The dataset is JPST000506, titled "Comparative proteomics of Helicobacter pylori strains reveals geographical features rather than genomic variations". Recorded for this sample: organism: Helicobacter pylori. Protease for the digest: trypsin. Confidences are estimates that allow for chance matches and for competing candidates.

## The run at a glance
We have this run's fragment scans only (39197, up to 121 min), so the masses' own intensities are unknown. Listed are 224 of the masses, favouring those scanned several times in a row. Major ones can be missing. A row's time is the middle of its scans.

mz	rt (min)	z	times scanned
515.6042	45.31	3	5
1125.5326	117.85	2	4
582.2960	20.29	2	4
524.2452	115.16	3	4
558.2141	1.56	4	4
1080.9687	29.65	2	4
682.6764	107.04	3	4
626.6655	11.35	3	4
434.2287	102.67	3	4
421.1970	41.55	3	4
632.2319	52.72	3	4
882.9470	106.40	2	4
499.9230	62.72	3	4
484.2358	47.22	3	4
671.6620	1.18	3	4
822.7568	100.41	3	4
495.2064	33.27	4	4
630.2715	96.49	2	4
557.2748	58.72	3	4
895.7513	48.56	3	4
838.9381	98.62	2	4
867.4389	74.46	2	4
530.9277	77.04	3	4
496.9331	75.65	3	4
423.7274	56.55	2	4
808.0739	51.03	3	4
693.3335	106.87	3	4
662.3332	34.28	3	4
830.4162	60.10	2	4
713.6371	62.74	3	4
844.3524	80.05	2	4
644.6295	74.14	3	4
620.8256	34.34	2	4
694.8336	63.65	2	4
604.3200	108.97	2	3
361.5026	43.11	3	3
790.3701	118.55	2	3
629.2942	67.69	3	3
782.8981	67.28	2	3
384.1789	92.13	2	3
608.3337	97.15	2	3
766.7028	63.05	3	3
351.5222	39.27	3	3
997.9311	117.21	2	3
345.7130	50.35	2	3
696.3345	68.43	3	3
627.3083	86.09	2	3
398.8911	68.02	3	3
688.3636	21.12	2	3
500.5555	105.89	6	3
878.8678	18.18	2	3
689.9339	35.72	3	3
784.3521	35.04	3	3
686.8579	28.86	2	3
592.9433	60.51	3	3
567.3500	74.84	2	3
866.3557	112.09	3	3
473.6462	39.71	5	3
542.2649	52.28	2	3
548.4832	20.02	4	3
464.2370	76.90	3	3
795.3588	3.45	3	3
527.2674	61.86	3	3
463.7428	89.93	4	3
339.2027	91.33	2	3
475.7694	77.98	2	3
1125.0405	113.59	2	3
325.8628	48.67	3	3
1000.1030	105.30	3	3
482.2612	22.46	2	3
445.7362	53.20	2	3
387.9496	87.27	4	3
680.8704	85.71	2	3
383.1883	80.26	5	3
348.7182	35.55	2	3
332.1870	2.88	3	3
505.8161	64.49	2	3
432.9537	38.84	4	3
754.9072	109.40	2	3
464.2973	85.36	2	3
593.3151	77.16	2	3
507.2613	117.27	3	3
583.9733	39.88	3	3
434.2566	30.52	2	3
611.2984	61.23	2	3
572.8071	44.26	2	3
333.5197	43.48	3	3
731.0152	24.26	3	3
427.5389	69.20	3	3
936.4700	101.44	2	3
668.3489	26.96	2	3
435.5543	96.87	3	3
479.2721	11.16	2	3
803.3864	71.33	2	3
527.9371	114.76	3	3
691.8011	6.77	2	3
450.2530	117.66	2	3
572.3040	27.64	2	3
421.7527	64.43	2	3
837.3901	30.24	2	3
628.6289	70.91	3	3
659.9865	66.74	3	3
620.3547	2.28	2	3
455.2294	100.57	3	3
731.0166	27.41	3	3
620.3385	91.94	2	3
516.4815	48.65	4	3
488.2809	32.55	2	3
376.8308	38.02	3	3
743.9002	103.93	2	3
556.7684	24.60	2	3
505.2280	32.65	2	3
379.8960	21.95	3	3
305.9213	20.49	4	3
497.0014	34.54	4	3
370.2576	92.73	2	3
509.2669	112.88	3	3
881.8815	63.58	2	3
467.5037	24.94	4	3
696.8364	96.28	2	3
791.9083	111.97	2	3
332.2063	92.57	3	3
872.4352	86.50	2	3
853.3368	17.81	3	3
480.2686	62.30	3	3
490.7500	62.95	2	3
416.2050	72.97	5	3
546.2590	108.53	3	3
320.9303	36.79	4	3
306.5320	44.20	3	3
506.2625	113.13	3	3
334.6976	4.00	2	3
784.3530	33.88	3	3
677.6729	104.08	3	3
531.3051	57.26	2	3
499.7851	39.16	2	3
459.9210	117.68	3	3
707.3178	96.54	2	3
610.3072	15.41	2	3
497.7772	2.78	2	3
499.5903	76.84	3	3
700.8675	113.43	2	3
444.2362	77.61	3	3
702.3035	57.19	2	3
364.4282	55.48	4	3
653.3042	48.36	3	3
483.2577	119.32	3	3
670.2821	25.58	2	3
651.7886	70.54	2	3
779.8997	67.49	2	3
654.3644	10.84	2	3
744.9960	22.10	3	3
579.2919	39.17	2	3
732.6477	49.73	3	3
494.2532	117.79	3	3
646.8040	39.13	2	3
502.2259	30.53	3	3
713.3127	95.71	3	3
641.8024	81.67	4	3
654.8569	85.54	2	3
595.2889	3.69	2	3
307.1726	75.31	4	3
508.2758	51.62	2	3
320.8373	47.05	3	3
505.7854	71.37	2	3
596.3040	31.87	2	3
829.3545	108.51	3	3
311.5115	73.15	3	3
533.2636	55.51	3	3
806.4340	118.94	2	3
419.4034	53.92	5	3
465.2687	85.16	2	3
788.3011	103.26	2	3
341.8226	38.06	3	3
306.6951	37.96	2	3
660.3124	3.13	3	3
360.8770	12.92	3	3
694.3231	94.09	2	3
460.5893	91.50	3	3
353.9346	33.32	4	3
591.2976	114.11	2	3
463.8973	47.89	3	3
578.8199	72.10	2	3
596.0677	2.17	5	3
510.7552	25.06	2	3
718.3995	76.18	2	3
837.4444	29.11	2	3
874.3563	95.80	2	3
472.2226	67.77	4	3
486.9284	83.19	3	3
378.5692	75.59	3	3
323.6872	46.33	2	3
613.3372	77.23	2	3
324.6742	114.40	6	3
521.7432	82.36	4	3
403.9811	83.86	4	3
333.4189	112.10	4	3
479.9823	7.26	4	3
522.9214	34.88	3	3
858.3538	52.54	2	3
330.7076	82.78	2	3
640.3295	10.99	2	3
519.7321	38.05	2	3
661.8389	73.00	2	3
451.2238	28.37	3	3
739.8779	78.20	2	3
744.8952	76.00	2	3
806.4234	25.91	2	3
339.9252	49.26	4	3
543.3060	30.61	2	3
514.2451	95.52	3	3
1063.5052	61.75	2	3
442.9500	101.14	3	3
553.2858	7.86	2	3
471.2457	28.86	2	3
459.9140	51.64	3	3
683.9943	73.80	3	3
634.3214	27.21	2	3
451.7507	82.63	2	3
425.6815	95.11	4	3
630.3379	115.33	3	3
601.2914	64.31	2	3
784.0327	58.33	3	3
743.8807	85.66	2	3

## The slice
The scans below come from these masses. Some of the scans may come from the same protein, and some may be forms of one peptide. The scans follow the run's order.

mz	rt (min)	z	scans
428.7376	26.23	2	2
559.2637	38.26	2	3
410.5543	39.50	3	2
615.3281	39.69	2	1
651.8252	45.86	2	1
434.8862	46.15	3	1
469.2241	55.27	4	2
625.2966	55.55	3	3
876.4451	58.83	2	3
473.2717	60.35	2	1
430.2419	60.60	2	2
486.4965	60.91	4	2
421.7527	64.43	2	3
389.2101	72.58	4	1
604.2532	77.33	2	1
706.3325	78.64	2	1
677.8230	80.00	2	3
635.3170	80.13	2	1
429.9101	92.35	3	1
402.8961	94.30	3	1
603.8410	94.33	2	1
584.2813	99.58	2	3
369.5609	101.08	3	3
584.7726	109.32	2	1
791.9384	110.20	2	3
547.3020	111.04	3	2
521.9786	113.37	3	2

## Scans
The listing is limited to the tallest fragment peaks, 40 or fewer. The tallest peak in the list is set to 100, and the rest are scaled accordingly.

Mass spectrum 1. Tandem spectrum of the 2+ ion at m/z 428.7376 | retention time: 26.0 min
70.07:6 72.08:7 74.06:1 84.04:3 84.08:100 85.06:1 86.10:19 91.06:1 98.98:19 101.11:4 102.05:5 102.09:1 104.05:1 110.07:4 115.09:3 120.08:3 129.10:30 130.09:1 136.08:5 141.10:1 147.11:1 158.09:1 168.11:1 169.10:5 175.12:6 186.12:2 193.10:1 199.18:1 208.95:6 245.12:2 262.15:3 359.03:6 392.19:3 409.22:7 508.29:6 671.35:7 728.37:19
Likeliest peptide: KGYVFSR (confidence 0.99)
Assigned peaks:
- 175.12: y1
- 262.15: y2
- 409.22: y3
- 508.29: y4
- 671.35: y5
- 728.37: y6
- 186.12: b2
- 158.09: y1-NH3
- 245.12: y2-NH3
- 392.19: y3-NH3
- 168.11: b2-H2O
- 169.10: b2-NH3
- 101.11: a1
- 72.08: immonium V
- 84.08: immonium K-NH3
- 120.08: immonium F
- 136.08: immonium Y

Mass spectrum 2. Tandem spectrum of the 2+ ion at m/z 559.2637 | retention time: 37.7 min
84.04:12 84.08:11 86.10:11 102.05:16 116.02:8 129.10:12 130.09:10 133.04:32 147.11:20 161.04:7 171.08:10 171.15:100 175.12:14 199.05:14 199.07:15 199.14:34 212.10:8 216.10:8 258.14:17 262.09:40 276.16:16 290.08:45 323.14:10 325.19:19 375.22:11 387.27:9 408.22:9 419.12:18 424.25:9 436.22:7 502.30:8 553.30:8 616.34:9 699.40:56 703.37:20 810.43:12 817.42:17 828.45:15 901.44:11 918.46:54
Likeliest peptide: C[+57.0215]EEPNLVEK (confidence 0.99)
Assigned peaks:
- 147.11: y1
- 276.16: y2
- 375.22: y3
- 699.40: y6
- 828.45: y7
- 290.08: b2
- 419.12: b3
- 129.10: y1-H2O
- 130.09: y1-NH3
- 258.14: y2-H2O
- 133.04: a1
- 262.09: a2
- 325.19: int. PNL
- 424.25: int. PNLV
- 553.30: int. PNLVE
- 84.04: immonium E-H2O
- 84.08: immonium K-NH3
- 86.10: immonium L/I
- 102.05: immonium E

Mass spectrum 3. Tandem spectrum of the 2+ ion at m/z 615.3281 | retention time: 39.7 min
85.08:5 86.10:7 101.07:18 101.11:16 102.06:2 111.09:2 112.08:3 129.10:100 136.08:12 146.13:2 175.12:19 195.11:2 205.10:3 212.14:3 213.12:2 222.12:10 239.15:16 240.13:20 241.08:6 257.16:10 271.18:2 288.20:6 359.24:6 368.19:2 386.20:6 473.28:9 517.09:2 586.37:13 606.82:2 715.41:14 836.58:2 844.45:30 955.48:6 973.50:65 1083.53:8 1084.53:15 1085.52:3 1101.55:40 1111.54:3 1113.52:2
Likeliest peptide: KQEEELNALR (confidence 0.99)
Assigned peaks:
- 175.12: y1
- 288.20: y2
- 359.24: y3
- 473.28: y4
- 586.37: y5
- 715.41: y6
- 844.45: y7
- 973.50: y8
- 1101.55: y9
- 257.16: b2
- 386.20: b3
- 271.18: y2-NH3
- 955.48: y8-H2O
- 1084.53: y9-NH3
- 239.15: b2-H2O
- 240.13: b2-NH3
- 368.19: b3-H2O
- 101.11: a1
- 606.82: precursor-NH3 2+
- 86.10: immonium L/I
- 101.07: immonium Q
- 102.06: immonium E

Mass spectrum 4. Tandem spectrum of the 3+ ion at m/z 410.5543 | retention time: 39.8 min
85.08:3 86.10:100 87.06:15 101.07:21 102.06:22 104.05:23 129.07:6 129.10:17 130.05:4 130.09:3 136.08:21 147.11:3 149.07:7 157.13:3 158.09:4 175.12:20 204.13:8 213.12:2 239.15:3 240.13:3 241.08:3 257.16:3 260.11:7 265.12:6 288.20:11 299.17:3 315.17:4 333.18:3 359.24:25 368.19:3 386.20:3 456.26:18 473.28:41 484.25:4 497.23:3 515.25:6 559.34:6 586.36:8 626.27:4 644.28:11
Same neutral mass as scan 3, at another charge and at about the same time. Shared peaks include scan 3's b2, b3, y1, y2, y3, y4 and y5.
Likeliest peptide: KQEEELNALR (confidence 0.99)
Assigned peaks:
- 175.12: y1
- 288.20: y2
- 359.24: y3
- 473.28: y4
- 586.36: y5
- 257.16: b2
- 386.20: b3
- 515.25: b4
- 644.28: b5
- 158.09: y1-NH3
- 456.26: y4-NH3
- 239.15: b2-H2O
- 240.13: b2-NH3
- 368.19: b3-H2O
- 497.23: b4-H2O
- 626.27: b5-H2O
- 299.17: int. LNA
- 86.10: immonium L/I
- 87.06: immonium N
- 101.07: immonium Q
- 102.06: immonium E

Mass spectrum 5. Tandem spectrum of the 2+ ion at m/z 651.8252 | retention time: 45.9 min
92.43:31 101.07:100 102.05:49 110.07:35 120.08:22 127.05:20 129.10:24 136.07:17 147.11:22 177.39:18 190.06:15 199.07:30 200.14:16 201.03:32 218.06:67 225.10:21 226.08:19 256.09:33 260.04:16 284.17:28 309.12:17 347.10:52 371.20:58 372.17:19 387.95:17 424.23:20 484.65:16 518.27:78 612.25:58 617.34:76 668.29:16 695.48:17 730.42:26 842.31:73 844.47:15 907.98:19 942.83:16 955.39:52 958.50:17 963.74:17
Likeliest peptide: ESQNNLVFSHK (confidence 0.99)
Assigned peaks:
- 147.11: y1
- 284.17: y2
- 371.20: y3
- 518.27: y4
- 617.34: y5
- 730.42: y6
- 844.47: y7
- 958.50: y8
- 129.10: y1-H2O
- 199.07: b2-H2O
- 668.29: b6-H2O
- 102.05: a1
- 372.17: int. FSH
- 101.07: immonium Q
- 110.07: immonium H
- 120.08: immonium F

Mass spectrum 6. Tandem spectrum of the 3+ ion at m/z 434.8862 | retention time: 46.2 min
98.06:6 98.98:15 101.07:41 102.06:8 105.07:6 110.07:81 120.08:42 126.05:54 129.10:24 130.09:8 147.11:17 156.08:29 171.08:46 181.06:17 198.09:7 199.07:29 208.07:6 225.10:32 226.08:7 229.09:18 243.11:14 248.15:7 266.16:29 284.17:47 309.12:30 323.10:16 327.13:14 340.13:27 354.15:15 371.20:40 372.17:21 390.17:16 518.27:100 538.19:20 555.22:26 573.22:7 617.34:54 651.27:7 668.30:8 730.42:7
The same neutral mass as scan 5, at another charge and at about the same time. The peaks in common include that scan's y1, y2, y3, y4, y5 and y6.
Likeliest peptide: ESQNNLVFSHK (confidence 0.99)
Assigned peaks:
- 147.11: y1
- 284.17: y2
- 371.20: y3
- 518.27: y4
- 617.34: y5
- 730.42: y6
- 573.22: b5
- 129.10: y1-H2O
- 130.09: y1-NH3
- 266.16: y2-H2O
- 199.07: b2-H2O
- 327.13: b3-H2O
- 555.22: b5-H2O
- 668.30: b6-H2O
- 102.06: a1
- 225.10: int. SH
- 229.09: int. NN
- 243.11: int. QN
- 354.15: int. FSH-H2O
- 372.17: int. FSH
- 101.07: immonium Q
- 110.07: immonium H
- 120.08: immonium F

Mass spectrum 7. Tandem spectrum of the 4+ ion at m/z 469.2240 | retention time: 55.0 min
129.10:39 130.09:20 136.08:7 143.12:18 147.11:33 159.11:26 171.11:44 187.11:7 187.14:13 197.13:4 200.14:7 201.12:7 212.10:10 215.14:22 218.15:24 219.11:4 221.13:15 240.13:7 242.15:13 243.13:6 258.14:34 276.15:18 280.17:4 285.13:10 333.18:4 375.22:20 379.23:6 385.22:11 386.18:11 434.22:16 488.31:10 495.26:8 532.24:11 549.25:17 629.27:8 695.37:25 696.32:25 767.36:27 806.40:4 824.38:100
Relative to scan 2, this peptide measures about 756.35 Da heavier. Recurring here: scan 2's y1, y2 and y3.
Likeliest peptide: TFHAGDKC[+57.0215]EEPNLVEK (confidence 0.90)
Assigned peaks:
- 147.11: y1
- 276.15: y2
- 375.22: y3
- 488.31: y4
- 386.18: b3
- 629.27: b6
- 129.10: y1-H2O
- 130.09: y1-NH3
- 258.14: y2-H2O
- 221.13: a2

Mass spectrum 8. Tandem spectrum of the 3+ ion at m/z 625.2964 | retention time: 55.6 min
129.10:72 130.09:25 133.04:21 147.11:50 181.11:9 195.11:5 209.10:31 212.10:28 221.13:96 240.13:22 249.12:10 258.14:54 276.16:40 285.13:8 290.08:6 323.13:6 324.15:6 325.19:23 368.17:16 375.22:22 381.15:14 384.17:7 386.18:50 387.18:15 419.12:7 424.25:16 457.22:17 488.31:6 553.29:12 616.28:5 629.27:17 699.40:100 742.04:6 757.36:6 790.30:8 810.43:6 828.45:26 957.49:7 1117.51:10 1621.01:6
Same neutral mass as scan 7, in a different charge state. The peaks in common include that scan's b3, b6, y1, y2, y3 and y4.
Likeliest peptide: TFHAGDKC[+57.0215]EEPNLVEK (confidence 0.99)
Assigned peaks:
- 147.11: y1
- 276.16: y2
- 375.22: y3
- 488.31: y4
- 699.40: y6
- 828.45: y7
- 957.49: y8
- 1117.51: y9
- 249.12: b2
- 386.18: b3
- 457.22: b4
- 629.27: b6
- 757.36: b7
- 129.10: y1-H2O
- 130.09: y1-NH3
- 258.14: y2-H2O
- 810.43: y7-H2O
- 368.17: b3-H2O
- 221.13: a2
- 181.11: int. HA-CO
- 209.10: int. HA
- 212.10: int. PN
- 285.13: int. FH
- 290.08: int. C[+57.0215]E
- 325.19: int. PNL
- 381.15: int. HAGD
- 419.12: int. C[+57.0215]EE
- 424.25: int. PNLV
- 133.04: immonium C(cam)

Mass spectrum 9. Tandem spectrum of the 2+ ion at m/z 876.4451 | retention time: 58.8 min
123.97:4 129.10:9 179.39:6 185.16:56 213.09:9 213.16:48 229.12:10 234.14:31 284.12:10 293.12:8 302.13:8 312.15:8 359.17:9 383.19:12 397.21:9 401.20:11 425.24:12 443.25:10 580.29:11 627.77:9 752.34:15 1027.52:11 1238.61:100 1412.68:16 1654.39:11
Likeliest peptide: IVETAPNFKGDTSSASK (confidence 0.90)
Assigned peaks:
- 234.14: y2
- 580.29: y6
- 752.34: y8
- 1027.52: y10
- 1238.61: y12
- 213.16: b2
- 443.25: b4
- 129.10: y1-H2O
- 425.24: b4-H2O
- 185.16: a2
- 229.12: int. VE
- 284.12: int. ETA-H2O
- 302.13: int. ETA
- 401.20: int. VETA

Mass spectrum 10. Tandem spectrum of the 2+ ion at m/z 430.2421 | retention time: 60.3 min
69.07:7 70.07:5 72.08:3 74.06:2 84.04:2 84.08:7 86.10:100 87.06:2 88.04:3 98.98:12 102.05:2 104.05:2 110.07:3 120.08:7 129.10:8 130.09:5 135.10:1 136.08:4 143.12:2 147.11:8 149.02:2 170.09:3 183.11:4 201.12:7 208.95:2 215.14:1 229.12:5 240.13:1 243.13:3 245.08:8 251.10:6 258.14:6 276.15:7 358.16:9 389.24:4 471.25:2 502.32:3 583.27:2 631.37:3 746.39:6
Likeliest peptide: IDELIEK (confidence 0.99)
Assigned peaks:
- 147.11: y1
- 276.15: y2
- 389.24: y3
- 502.32: y4
- 631.37: y5
- 746.39: y6
- 229.12: b2
- 358.16: b3
- 471.25: b4
- 129.10: y1-H2O
- 130.09: y1-NH3
- 258.14: y2-H2O
- 201.12: a2
- 215.14: int. EL-CO
- 243.13: int. EL
- 245.08: int. DE
- 84.04: immonium E-H2O
- 84.08: immonium K-NH3
- 86.10: immonium L/I
- 88.04: immonium D
- 102.05: immonium E

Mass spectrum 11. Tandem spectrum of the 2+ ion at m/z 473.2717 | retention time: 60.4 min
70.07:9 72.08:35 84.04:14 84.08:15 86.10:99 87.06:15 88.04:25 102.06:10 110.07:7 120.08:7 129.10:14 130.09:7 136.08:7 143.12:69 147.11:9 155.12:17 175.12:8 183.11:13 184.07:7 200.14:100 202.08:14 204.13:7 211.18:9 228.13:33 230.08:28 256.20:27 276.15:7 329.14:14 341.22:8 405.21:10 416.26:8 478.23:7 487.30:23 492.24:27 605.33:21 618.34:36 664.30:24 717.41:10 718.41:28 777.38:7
Likeliest peptide: NILLSGGSGK (confidence 0.99)
Assigned peaks:
- 147.11: y1
- 204.13: y2
- 405.21: y5
- 492.24: y6
- 605.33: y7
- 718.41: y8
- 228.13: b2
- 341.22: b3
- 129.10: y1-H2O
- 130.09: y1-NH3
- 87.06: a1
- 200.14: a2
- 184.07: int. SGG-H2O
- 202.08: int. SGG
- 84.08: immonium K-NH3
- 86.10: immonium L/I
Apparently also in the isolation window: NDVMALQR (2+), giving y1 175.12, b2 230.08, b3 329.14, y3 416.26, y4 487.30, y5 618.34, y6 717.41

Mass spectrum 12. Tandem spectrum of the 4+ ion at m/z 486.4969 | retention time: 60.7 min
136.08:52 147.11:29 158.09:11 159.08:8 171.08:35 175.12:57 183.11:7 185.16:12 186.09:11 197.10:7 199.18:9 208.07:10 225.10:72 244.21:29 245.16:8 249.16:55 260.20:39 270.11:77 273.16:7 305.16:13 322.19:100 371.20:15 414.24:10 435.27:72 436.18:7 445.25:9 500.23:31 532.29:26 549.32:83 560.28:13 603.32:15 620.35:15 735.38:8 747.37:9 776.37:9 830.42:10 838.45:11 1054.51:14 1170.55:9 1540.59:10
Likeliest peptide: SHKKEEVSEPGDANIFR (confidence 0.99)
Assigned peaks:
- 175.12: y1
- 322.19: y2
- 435.27: y3
- 549.32: y4
- 620.35: y5
- 735.38: y6
- 225.10: b2
- 838.45: b7
- 1054.51: b9
- 158.09: y1-NH3
- 305.16: y2-NH3
- 532.29: y4-NH3
- 603.32: y5-NH3
- 197.10: a2
- 186.09: int. AN
- 270.11: int. PGD

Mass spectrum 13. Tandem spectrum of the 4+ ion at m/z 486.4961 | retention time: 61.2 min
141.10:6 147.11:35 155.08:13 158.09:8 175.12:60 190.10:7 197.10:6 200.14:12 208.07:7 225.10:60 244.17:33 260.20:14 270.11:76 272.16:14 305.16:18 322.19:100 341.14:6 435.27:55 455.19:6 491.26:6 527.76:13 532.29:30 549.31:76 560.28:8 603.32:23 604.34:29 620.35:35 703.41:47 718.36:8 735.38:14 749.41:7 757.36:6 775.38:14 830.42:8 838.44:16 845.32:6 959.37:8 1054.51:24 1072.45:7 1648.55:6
The same precursor as scan 12. The peaks in common include that scan's b7, b9, y1, y2, y3, y4, y5 and y6.
Likeliest peptide: SHKKEEVSEPGDANIFR (confidence 0.99)
Assigned peaks:
- 175.12: y1
- 322.19: y2
- 435.27: y3
- 549.31: y4
- 620.35: y5
- 735.38: y6
- 225.10: b2
- 838.44: b7
- 1054.51: b9
- 527.76: b9 2+
- 158.09: y1-NH3
- 305.16: y2-NH3
- 532.29: y4-NH3
- 603.32: y5-NH3
- 718.36: y6-NH3
- 775.38: y7-NH3
- 197.10: a2
- 155.08: int. PG
- 270.11: int. PGD
- 341.14: int. PGDA
- 455.19: int. PGDAN

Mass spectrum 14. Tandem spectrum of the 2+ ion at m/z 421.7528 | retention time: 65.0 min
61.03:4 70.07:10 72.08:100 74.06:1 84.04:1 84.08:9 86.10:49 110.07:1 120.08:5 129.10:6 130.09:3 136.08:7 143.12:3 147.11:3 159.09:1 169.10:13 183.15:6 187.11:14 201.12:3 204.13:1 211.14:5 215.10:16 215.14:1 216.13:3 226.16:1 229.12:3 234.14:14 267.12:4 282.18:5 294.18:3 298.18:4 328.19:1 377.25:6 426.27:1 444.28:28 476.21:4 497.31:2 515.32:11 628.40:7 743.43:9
Likeliest peptide: VDIAPISK (confidence 0.99)
Assigned peaks:
- 147.11: y1
- 234.14: y2
- 444.28: y4
- 515.32: y5
- 628.40: y6
- 743.43: y7
- 215.10: b2
- 328.19: b3
- 129.10: y1-H2O
- 130.09: y1-NH3
- 216.13: y2-H2O
- 426.27: y4-H2O
- 497.31: y5-H2O
- 187.11: a2
- 169.10: int. AP
- 183.15: int. PI-CO
- 201.12: int. IS
- 211.14: int. PI
- 229.12: int. DI
- 282.18: int. IAP
- 298.18: int. PIS
- 70.07: immonium P
- 72.08: immonium V
- 84.08: immonium K-NH3
- 86.10: immonium L/I

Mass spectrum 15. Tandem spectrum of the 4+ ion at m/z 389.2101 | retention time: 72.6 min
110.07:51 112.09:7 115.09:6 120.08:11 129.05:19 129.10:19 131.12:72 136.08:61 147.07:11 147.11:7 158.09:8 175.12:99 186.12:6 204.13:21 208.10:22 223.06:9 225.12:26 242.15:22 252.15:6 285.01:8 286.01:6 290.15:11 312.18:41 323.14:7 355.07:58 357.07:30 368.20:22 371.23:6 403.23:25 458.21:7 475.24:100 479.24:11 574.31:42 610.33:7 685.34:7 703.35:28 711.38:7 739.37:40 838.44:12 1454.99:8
Likeliest peptide: IQPNRIEEVYHR (confidence 0.99)
Assigned peaks:
- 175.12: y1
- 312.18: y2
- 475.24: y3
- 574.31: y4
- 703.35: y5
- 242.15: b2
- 158.09: y1-NH3
- 458.21: y3-NH3
- 685.34: y5-H2O
- 225.12: b2-NH3
- 368.20: int. PNR
- 610.33: int. PNRIE
- 739.37: int. PNRIEE
- 110.07: immonium H
- 112.09: immonium R-NH3
- 136.08: immonium Y

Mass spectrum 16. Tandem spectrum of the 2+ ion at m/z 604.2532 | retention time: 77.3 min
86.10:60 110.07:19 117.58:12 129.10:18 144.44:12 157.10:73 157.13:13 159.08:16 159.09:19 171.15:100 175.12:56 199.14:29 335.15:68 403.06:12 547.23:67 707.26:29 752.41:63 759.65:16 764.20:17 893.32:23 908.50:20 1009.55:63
Likeliest peptide: VGASWC[+57.0215]PDC[+57.0215]R (confidence 0.99)
Assigned peaks:
- 175.12: y1
- 335.15: y2
- 547.23: y4
- 707.26: y5
- 157.10: b2
- 129.10: a2
- 159.08: int. AS
- 159.09: immonium W

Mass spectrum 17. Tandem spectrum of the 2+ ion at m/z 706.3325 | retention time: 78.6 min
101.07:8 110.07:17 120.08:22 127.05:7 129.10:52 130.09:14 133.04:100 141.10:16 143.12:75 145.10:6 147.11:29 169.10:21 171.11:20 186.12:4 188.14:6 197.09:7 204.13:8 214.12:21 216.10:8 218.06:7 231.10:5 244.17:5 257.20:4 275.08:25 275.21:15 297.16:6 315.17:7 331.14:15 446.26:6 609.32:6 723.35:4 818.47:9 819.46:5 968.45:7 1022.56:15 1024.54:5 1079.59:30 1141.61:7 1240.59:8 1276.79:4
Likeliest peptide: VNTETEEYLE[+57.0215]K (confidence 0.70)
Assigned peaks:
- 147.11: y1
- 446.26: y3
- 609.32: y4
- 968.45: y7
- 214.12: b2
- 315.17: b3
- 129.10: y1-H2O
- 130.09: y1-NH3
- 197.09: b2-NH3
- 297.16: b3-H2O
- 186.12: a2

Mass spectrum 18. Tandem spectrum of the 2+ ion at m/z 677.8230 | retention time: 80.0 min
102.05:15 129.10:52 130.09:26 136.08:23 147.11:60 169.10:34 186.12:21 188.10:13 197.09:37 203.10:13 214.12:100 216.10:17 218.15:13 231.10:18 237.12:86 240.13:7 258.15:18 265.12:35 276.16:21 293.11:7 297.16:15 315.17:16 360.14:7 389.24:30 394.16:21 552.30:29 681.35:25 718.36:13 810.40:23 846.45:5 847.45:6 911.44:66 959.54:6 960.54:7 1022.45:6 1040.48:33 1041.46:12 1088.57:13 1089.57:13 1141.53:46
Likeliest peptide: VNTETEEYLEK (confidence 0.99)
Assigned peaks:
- 147.11: y1
- 276.16: y2
- 389.24: y3
- 552.30: y4
- 681.35: y5
- 810.40: y6
- 911.44: y7
- 1040.48: y8
- 1141.53: y9
- 214.12: b2
- 315.17: b3
- 129.10: y1-H2O
- 130.09: y1-NH3
- 258.15: y2-H2O
- 197.09: b2-NH3
- 297.16: b3-H2O
- 186.12: a2
- 188.10: int. NT-CO
- 203.10: int. TE-CO
- 216.10: int. NT
- 231.10: int. TE
- 265.12: int. EY-CO
- 293.11: int. EY
- 360.14: int. ETE
- 102.05: immonium E
- 136.08: immonium Y

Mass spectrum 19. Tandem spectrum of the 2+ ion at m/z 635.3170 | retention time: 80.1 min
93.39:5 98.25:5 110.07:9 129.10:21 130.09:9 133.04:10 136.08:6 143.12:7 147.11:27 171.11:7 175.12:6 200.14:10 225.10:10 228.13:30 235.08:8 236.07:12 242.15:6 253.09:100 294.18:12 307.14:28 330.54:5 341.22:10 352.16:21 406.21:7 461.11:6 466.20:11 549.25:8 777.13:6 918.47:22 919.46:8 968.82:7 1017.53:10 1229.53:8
Likeliest peptide: DHVNLGVEVC[+57.0215]K (confidence 0.99)
Assigned peaks:
- 147.11: y1
- 307.14: y2
- 406.21: y3
- 918.47: y8
- 1017.53: y9
- 253.09: b2
- 352.16: b3
- 466.20: b4
- 129.10: y1-H2O
- 130.09: y1-NH3
- 235.08: b2-H2O
- 225.10: a2
- 143.12: int. LG-CO
- 171.11: int. LG
- 200.14: int. NL-CO
- 228.13: int. NL
- 110.07: immonium H
- 133.04: immonium C(cam)

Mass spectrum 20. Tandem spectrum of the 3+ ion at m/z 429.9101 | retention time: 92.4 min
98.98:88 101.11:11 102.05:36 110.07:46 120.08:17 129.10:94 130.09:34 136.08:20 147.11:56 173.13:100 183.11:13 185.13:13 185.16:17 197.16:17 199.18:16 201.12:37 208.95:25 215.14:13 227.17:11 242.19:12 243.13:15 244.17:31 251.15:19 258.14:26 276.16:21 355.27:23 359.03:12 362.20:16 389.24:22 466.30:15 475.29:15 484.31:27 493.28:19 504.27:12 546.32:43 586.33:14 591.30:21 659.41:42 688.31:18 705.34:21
Likeliest peptide: KLLEVNSDLEK (confidence 0.99)
Assigned peaks:
- 147.11: y1
- 276.16: y2
- 389.24: y3
- 504.27: y4
- 591.30: y5
- 705.34: y6
- 242.19: b2
- 355.27: b3
- 484.31: b4
- 129.10: y1-H2O
- 130.09: y1-NH3
- 258.14: y2-H2O
- 688.31: y6-NH3
- 466.30: b4-H2O
- 101.11: a1
- 102.05: immonium E

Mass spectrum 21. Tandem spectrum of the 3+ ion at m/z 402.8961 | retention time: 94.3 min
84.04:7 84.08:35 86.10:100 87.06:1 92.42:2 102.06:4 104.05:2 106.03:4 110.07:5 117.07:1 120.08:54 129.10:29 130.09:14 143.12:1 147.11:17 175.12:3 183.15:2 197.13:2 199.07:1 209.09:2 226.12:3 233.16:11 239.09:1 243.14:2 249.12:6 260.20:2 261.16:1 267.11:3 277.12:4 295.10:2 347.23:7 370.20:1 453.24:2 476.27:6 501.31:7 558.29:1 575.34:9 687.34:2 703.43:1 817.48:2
Likeliest peptide: LFENKVESLK (confidence 0.99)
Assigned peaks:
- 147.11: y1
- 260.20: y2
- 347.23: y3
- 476.27: y4
- 575.34: y5
- 703.43: y6
- 817.48: y7
- 261.16: b2
- 129.10: y1-H2O
- 130.09: y1-NH3
- 233.16: a2
- 243.14: int. NK
- 249.12: int. FE-CO
- 277.12: int. FE
- 84.04: immonium E-H2O
- 84.08: immonium K-NH3
- 86.10: immonium L/I
- 87.06: immonium N
- 102.06: immonium E
- 120.08: immonium F

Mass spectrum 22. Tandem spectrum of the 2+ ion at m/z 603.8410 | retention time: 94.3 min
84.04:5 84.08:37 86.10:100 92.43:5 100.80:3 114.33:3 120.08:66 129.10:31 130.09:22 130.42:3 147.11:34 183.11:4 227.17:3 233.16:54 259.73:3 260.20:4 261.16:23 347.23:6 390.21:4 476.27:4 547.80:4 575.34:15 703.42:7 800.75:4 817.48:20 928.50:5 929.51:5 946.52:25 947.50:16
The same neutral mass as scan 21, in a different charge state and at about the same time. The peaks in common include scan 21's b2, y1, y2, y3, y4, y5, y6 and y7.
Likeliest peptide: LFENKVESLK (confidence 0.99)
Assigned peaks:
- 147.11: y1
- 260.20: y2
- 347.23: y3
- 476.27: y4
- 575.34: y5
- 703.42: y6
- 817.48: y7
- 946.52: y8
- 261.16: b2
- 390.21: b3
- 947.50: b8
- 129.10: y1-H2O
- 130.09: y1-NH3
- 928.50: y8-H2O
- 929.51: y8-NH3
- 233.16: a2
- 84.04: immonium E-H2O
- 84.08: immonium K-NH3
- 86.10: immonium L/I
- 120.08: immonium F

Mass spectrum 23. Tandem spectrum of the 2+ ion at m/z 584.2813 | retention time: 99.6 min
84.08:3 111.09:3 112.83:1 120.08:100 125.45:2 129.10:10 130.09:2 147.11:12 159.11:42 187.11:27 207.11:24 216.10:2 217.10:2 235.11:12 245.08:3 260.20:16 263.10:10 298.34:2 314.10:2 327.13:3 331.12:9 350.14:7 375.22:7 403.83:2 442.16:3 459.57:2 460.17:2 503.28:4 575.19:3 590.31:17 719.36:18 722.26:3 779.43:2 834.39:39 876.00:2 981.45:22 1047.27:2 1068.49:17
Likeliest peptide: VSFDESQDLK (confidence 0.99)
Assigned peaks:
- 147.11: y1
- 260.20: y2
- 375.22: y3
- 503.28: y4
- 590.31: y5
- 719.36: y6
- 834.39: y7
- 981.45: y8
- 1068.49: y9
- 187.11: b2
- 129.10: y1-H2O
- 130.09: y1-NH3
- 159.11: a2
- 207.11: int. SF-CO
- 216.10: int. SQ
- 217.10: int. SF-H2O
- 235.11: int. SF
- 245.08: int. DE
- 263.10: int. FD
- 331.12: int. SQD
- 350.14: int. SFD
- 460.17: int. DESQ
- 84.08: immonium K-NH3
- 120.08: immonium F

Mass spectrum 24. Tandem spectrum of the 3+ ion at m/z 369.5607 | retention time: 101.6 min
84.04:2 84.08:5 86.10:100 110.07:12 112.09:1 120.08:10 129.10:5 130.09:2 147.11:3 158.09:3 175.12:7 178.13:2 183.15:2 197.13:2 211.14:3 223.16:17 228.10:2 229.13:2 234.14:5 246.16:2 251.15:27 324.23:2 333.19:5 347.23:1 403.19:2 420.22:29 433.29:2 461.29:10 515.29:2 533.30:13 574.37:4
Likeliest peptide: HIPIIISSAR (confidence 0.99)
Assigned peaks:
- 175.12: y1
- 246.16: y2
- 333.19: y3
- 420.22: y4
- 533.30: y5
- 251.15: b2
- 461.29: b4
- 574.37: b5
- 158.09: y1-NH3
- 229.13: y2-NH3
- 403.19: y4-NH3
- 515.29: y5-H2O
- 223.16: a2
- 433.29: a4
- 183.15: int. IP-CO
- 211.14: int. IP
- 324.23: int. IPI
- 86.10: immonium L/I
- 110.07: immonium H
- 112.09: immonium R-NH3

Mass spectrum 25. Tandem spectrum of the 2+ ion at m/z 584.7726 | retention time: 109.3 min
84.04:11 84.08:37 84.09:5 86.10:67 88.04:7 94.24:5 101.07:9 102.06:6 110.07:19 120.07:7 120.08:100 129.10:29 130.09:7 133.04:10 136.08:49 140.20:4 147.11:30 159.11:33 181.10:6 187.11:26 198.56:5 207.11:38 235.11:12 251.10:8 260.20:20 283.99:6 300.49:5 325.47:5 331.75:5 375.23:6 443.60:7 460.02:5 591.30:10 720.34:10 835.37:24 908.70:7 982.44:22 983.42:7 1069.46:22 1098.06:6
Relative to scan 23, this peptide measures about 0.98 Da heavier. The peaks in common include that scan's b2, y1, y2 and y3. Shifted by that mass: that scan's y5 to 591.30, y6 to 720.34, y7 to 835.37, y8 to 982.44, y9 to 1069.46.
Likeliest peptide: VSFDESQ[+0.9840]DLK (confidence 0.95)
Assigned peaks:
- 147.11: y1
- 260.20: y2
- 375.23: y3
- 591.30: y5
- 720.34: y6
- 835.37: y7
- 982.44: y8
- 1069.46: y9
- 187.11: b2
- 129.10: y1-H2O
- 130.09: y1-NH3
- 159.11: a2
- 207.11: int. SF-CO
- 235.11: int. SF
- 84.04: immonium E-H2O
- 84.08: immonium K-NH3
- 86.10: immonium L/I
- 88.04: immonium D
- 102.06: immonium E
- 120.08: immonium F

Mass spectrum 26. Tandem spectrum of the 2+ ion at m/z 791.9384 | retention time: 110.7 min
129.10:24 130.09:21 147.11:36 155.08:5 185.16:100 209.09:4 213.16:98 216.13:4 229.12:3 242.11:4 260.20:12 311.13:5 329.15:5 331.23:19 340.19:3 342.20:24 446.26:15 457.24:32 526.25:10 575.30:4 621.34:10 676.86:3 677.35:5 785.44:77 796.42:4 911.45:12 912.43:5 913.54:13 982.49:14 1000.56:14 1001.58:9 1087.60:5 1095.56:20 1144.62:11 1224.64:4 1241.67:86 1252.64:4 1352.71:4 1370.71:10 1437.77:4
Likeliest peptide: LVEPGSSKPIEDALK (confidence 0.50) / LVEPGSSKPIEDAIK (confidence 0.50)
Leucine and isoleucine cannot be told apart here.
Assigned peaks, taking the likeliest candidate:
- 147.11: y1
- 260.20: y2
- 331.23: y3
- 446.26: y4
- 575.30: y5
- 785.44: y7
- 913.54: y8
- 1000.56: y9
- 1087.60: y10
- 1144.62: y11
- 1241.67: y12
- 621.34: y12 2+
- 1370.71: y13
- 213.16: b2
- 342.20: b3
- 1252.64: b12
- 129.10: y1-H2O
- 130.09: y1-NH3
- 1224.64: y12-NH3
- 1352.71: y13-H2O
- 676.86: y13-H2O 2+
- 185.16: a2
- 155.08: int. PG
- 216.13: int. SK
- 229.12: int. VE
- 242.11: int. PGS
- 329.15: int. PGSS
- 340.19: int. PIE
- 457.24: int. PGSSK
- 526.25: int. PIEDA

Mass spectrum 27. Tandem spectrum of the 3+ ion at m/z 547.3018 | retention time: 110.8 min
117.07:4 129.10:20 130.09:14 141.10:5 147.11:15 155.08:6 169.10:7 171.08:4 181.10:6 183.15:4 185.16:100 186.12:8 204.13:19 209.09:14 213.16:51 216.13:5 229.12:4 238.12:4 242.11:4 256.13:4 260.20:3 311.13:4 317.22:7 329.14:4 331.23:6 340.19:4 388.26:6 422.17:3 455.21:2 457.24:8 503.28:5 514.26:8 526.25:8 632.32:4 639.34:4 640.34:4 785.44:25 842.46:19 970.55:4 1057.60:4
Likeliest peptide: no reliable match

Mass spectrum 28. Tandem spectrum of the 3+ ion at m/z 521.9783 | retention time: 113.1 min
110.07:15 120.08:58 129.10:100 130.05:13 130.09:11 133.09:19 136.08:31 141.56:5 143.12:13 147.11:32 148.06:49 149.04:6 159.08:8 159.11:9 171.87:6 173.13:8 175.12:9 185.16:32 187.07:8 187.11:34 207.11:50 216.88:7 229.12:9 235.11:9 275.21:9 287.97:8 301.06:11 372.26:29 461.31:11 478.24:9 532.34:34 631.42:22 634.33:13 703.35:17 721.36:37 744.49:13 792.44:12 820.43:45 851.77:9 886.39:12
Likeliest peptide: RYASVGSVIVASVKK (confidence 0.99)
Assigned peaks:
- 147.11: y1
- 275.21: y2
- 461.31: y4
- 532.34: y5
- 631.42: y6
- 744.49: y7
- 478.24: b4
- 634.33: b6
- 721.36: b7
- 820.43: b8
- 129.10: y1-H2O
- 130.09: y1-NH3
- 703.35: b7-H2O
- 136.08: immonium Y

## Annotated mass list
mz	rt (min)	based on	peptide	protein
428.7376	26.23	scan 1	KGYVFSR	arsR
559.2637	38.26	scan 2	C[+57.0215]EEPNLVEK	efp
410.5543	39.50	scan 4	KQEEELNALR	DUF904 domain-containing protein (A0A3N5C890)
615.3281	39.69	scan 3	KQEEELNALR	DUF904 domain-containing protein (A0A3N5C890)
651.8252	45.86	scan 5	ESQNNLVFSHK	mannose-1-phosphate guanylyltransferase (A0AAE7TRU3)
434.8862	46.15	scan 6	ESQNNLVFSHK	mannose-1-phosphate guanylyltransferase (A0AAE7TRU3)
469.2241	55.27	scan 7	TFHAGDKC[+57.0215]EEPNLVEK	efp
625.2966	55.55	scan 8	TFHAGDKC[+57.0215]EEPNLVEK	efp
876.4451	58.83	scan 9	IVETAPNFKGDTSSASK	efp
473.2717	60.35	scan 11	NILLSGGSGK	mannose-1-phosphate guanylyltransferase (A0AAE7TRU3)
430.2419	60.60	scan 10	IDELIEK	DUF904 domain-containing protein (A0A3N5C890)
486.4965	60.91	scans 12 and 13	SHKKEEVSEPGDANIFR	arsR
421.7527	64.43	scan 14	VDIAPISK	dapD
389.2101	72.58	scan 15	IQPNRIEEVYHR	rny
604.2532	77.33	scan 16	VGASWC[+57.0215]PDC[+57.0215]R	DUF953 domain-containing protein (A0A2T6Q139)
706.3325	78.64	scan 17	VNTETEEYLE[+57.0215]K (uncertain)	efp, if the peptide is right
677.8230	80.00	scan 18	VNTETEEYLEK	efp
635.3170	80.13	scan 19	DHVNLGVEVC[+57.0215]K	rny
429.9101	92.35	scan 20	KLLEVNSDLEK	a variant or close relative of dapD
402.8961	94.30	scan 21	LFENKVESLK	Sec-independent protein translocase protein TatB homolog (A0A2A6XEF6)
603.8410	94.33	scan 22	LFENKVESLK	Sec-independent protein translocase protein TatB homolog (A0A2A6XEF6)
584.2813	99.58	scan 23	VSFDESQDLK	DUF953 domain-containing protein (A0A2T6Q139)
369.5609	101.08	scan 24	HIPIIISSAR	arsR
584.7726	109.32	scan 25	VSFDESQ[+0.9840]DLK	DUF953 domain-containing protein (A0A2T6Q139)
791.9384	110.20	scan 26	LVEPGSSKPIEDALK (I or L uncertain)	DUF953 domain-containing protein (A0A2T6Q139)
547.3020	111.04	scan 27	not assigned	-
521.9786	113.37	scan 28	RYASVGSVIVASVKK	rplN

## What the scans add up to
- Scans 1, 12, 13 and 24: 3 peptides of Transcriptional regulatory protein ArsR (arsR, O24973). These scans cover residues 72-81, 119-135 and 167-173 of its 225 residues.
- Scans 2, 7, 8, 9 and 18: 4 peptides of Elongation factor P (efp, P56004). These scans cover residues 54-69, 134-150 and 175-185 of its 187 residues. Scan 17 may belong here too.
- Scans 3, 4 and 10: 2 peptides of DUF904 domain-containing protein (DD776_02260, A0A3N5C890). These scans cover residues 15-21 and 24-33 of its 78 residues.
- Scans 5, 6 and 11: 2 peptides of mannose-1-phosphate guanylyltransferase (HG562_00220, A0AAE7TRU3). These scans cover residues 5-14 and 296-306 of its 470 residues.
- Scans 14 and 20: 2 peptides of 2,3,4,5-tetrahydropyridine-2,6-dicarboxylate N-succinyltransferase (dapD, O25343) or of its close relatives.
- Scans 15 and 19: 2 peptides of Ribonuclease Y (rny, O25455). These scans cover residues 285-296 and 387-397 of its 529 residues.
- Scans 16, 23, 25 and 26: 3 peptides of DUF953 domain-containing protein (C2R72_00835, A0A2T6Q139). These scans cover residues 23-32, 54-63 and 87-101 of its 104 residues.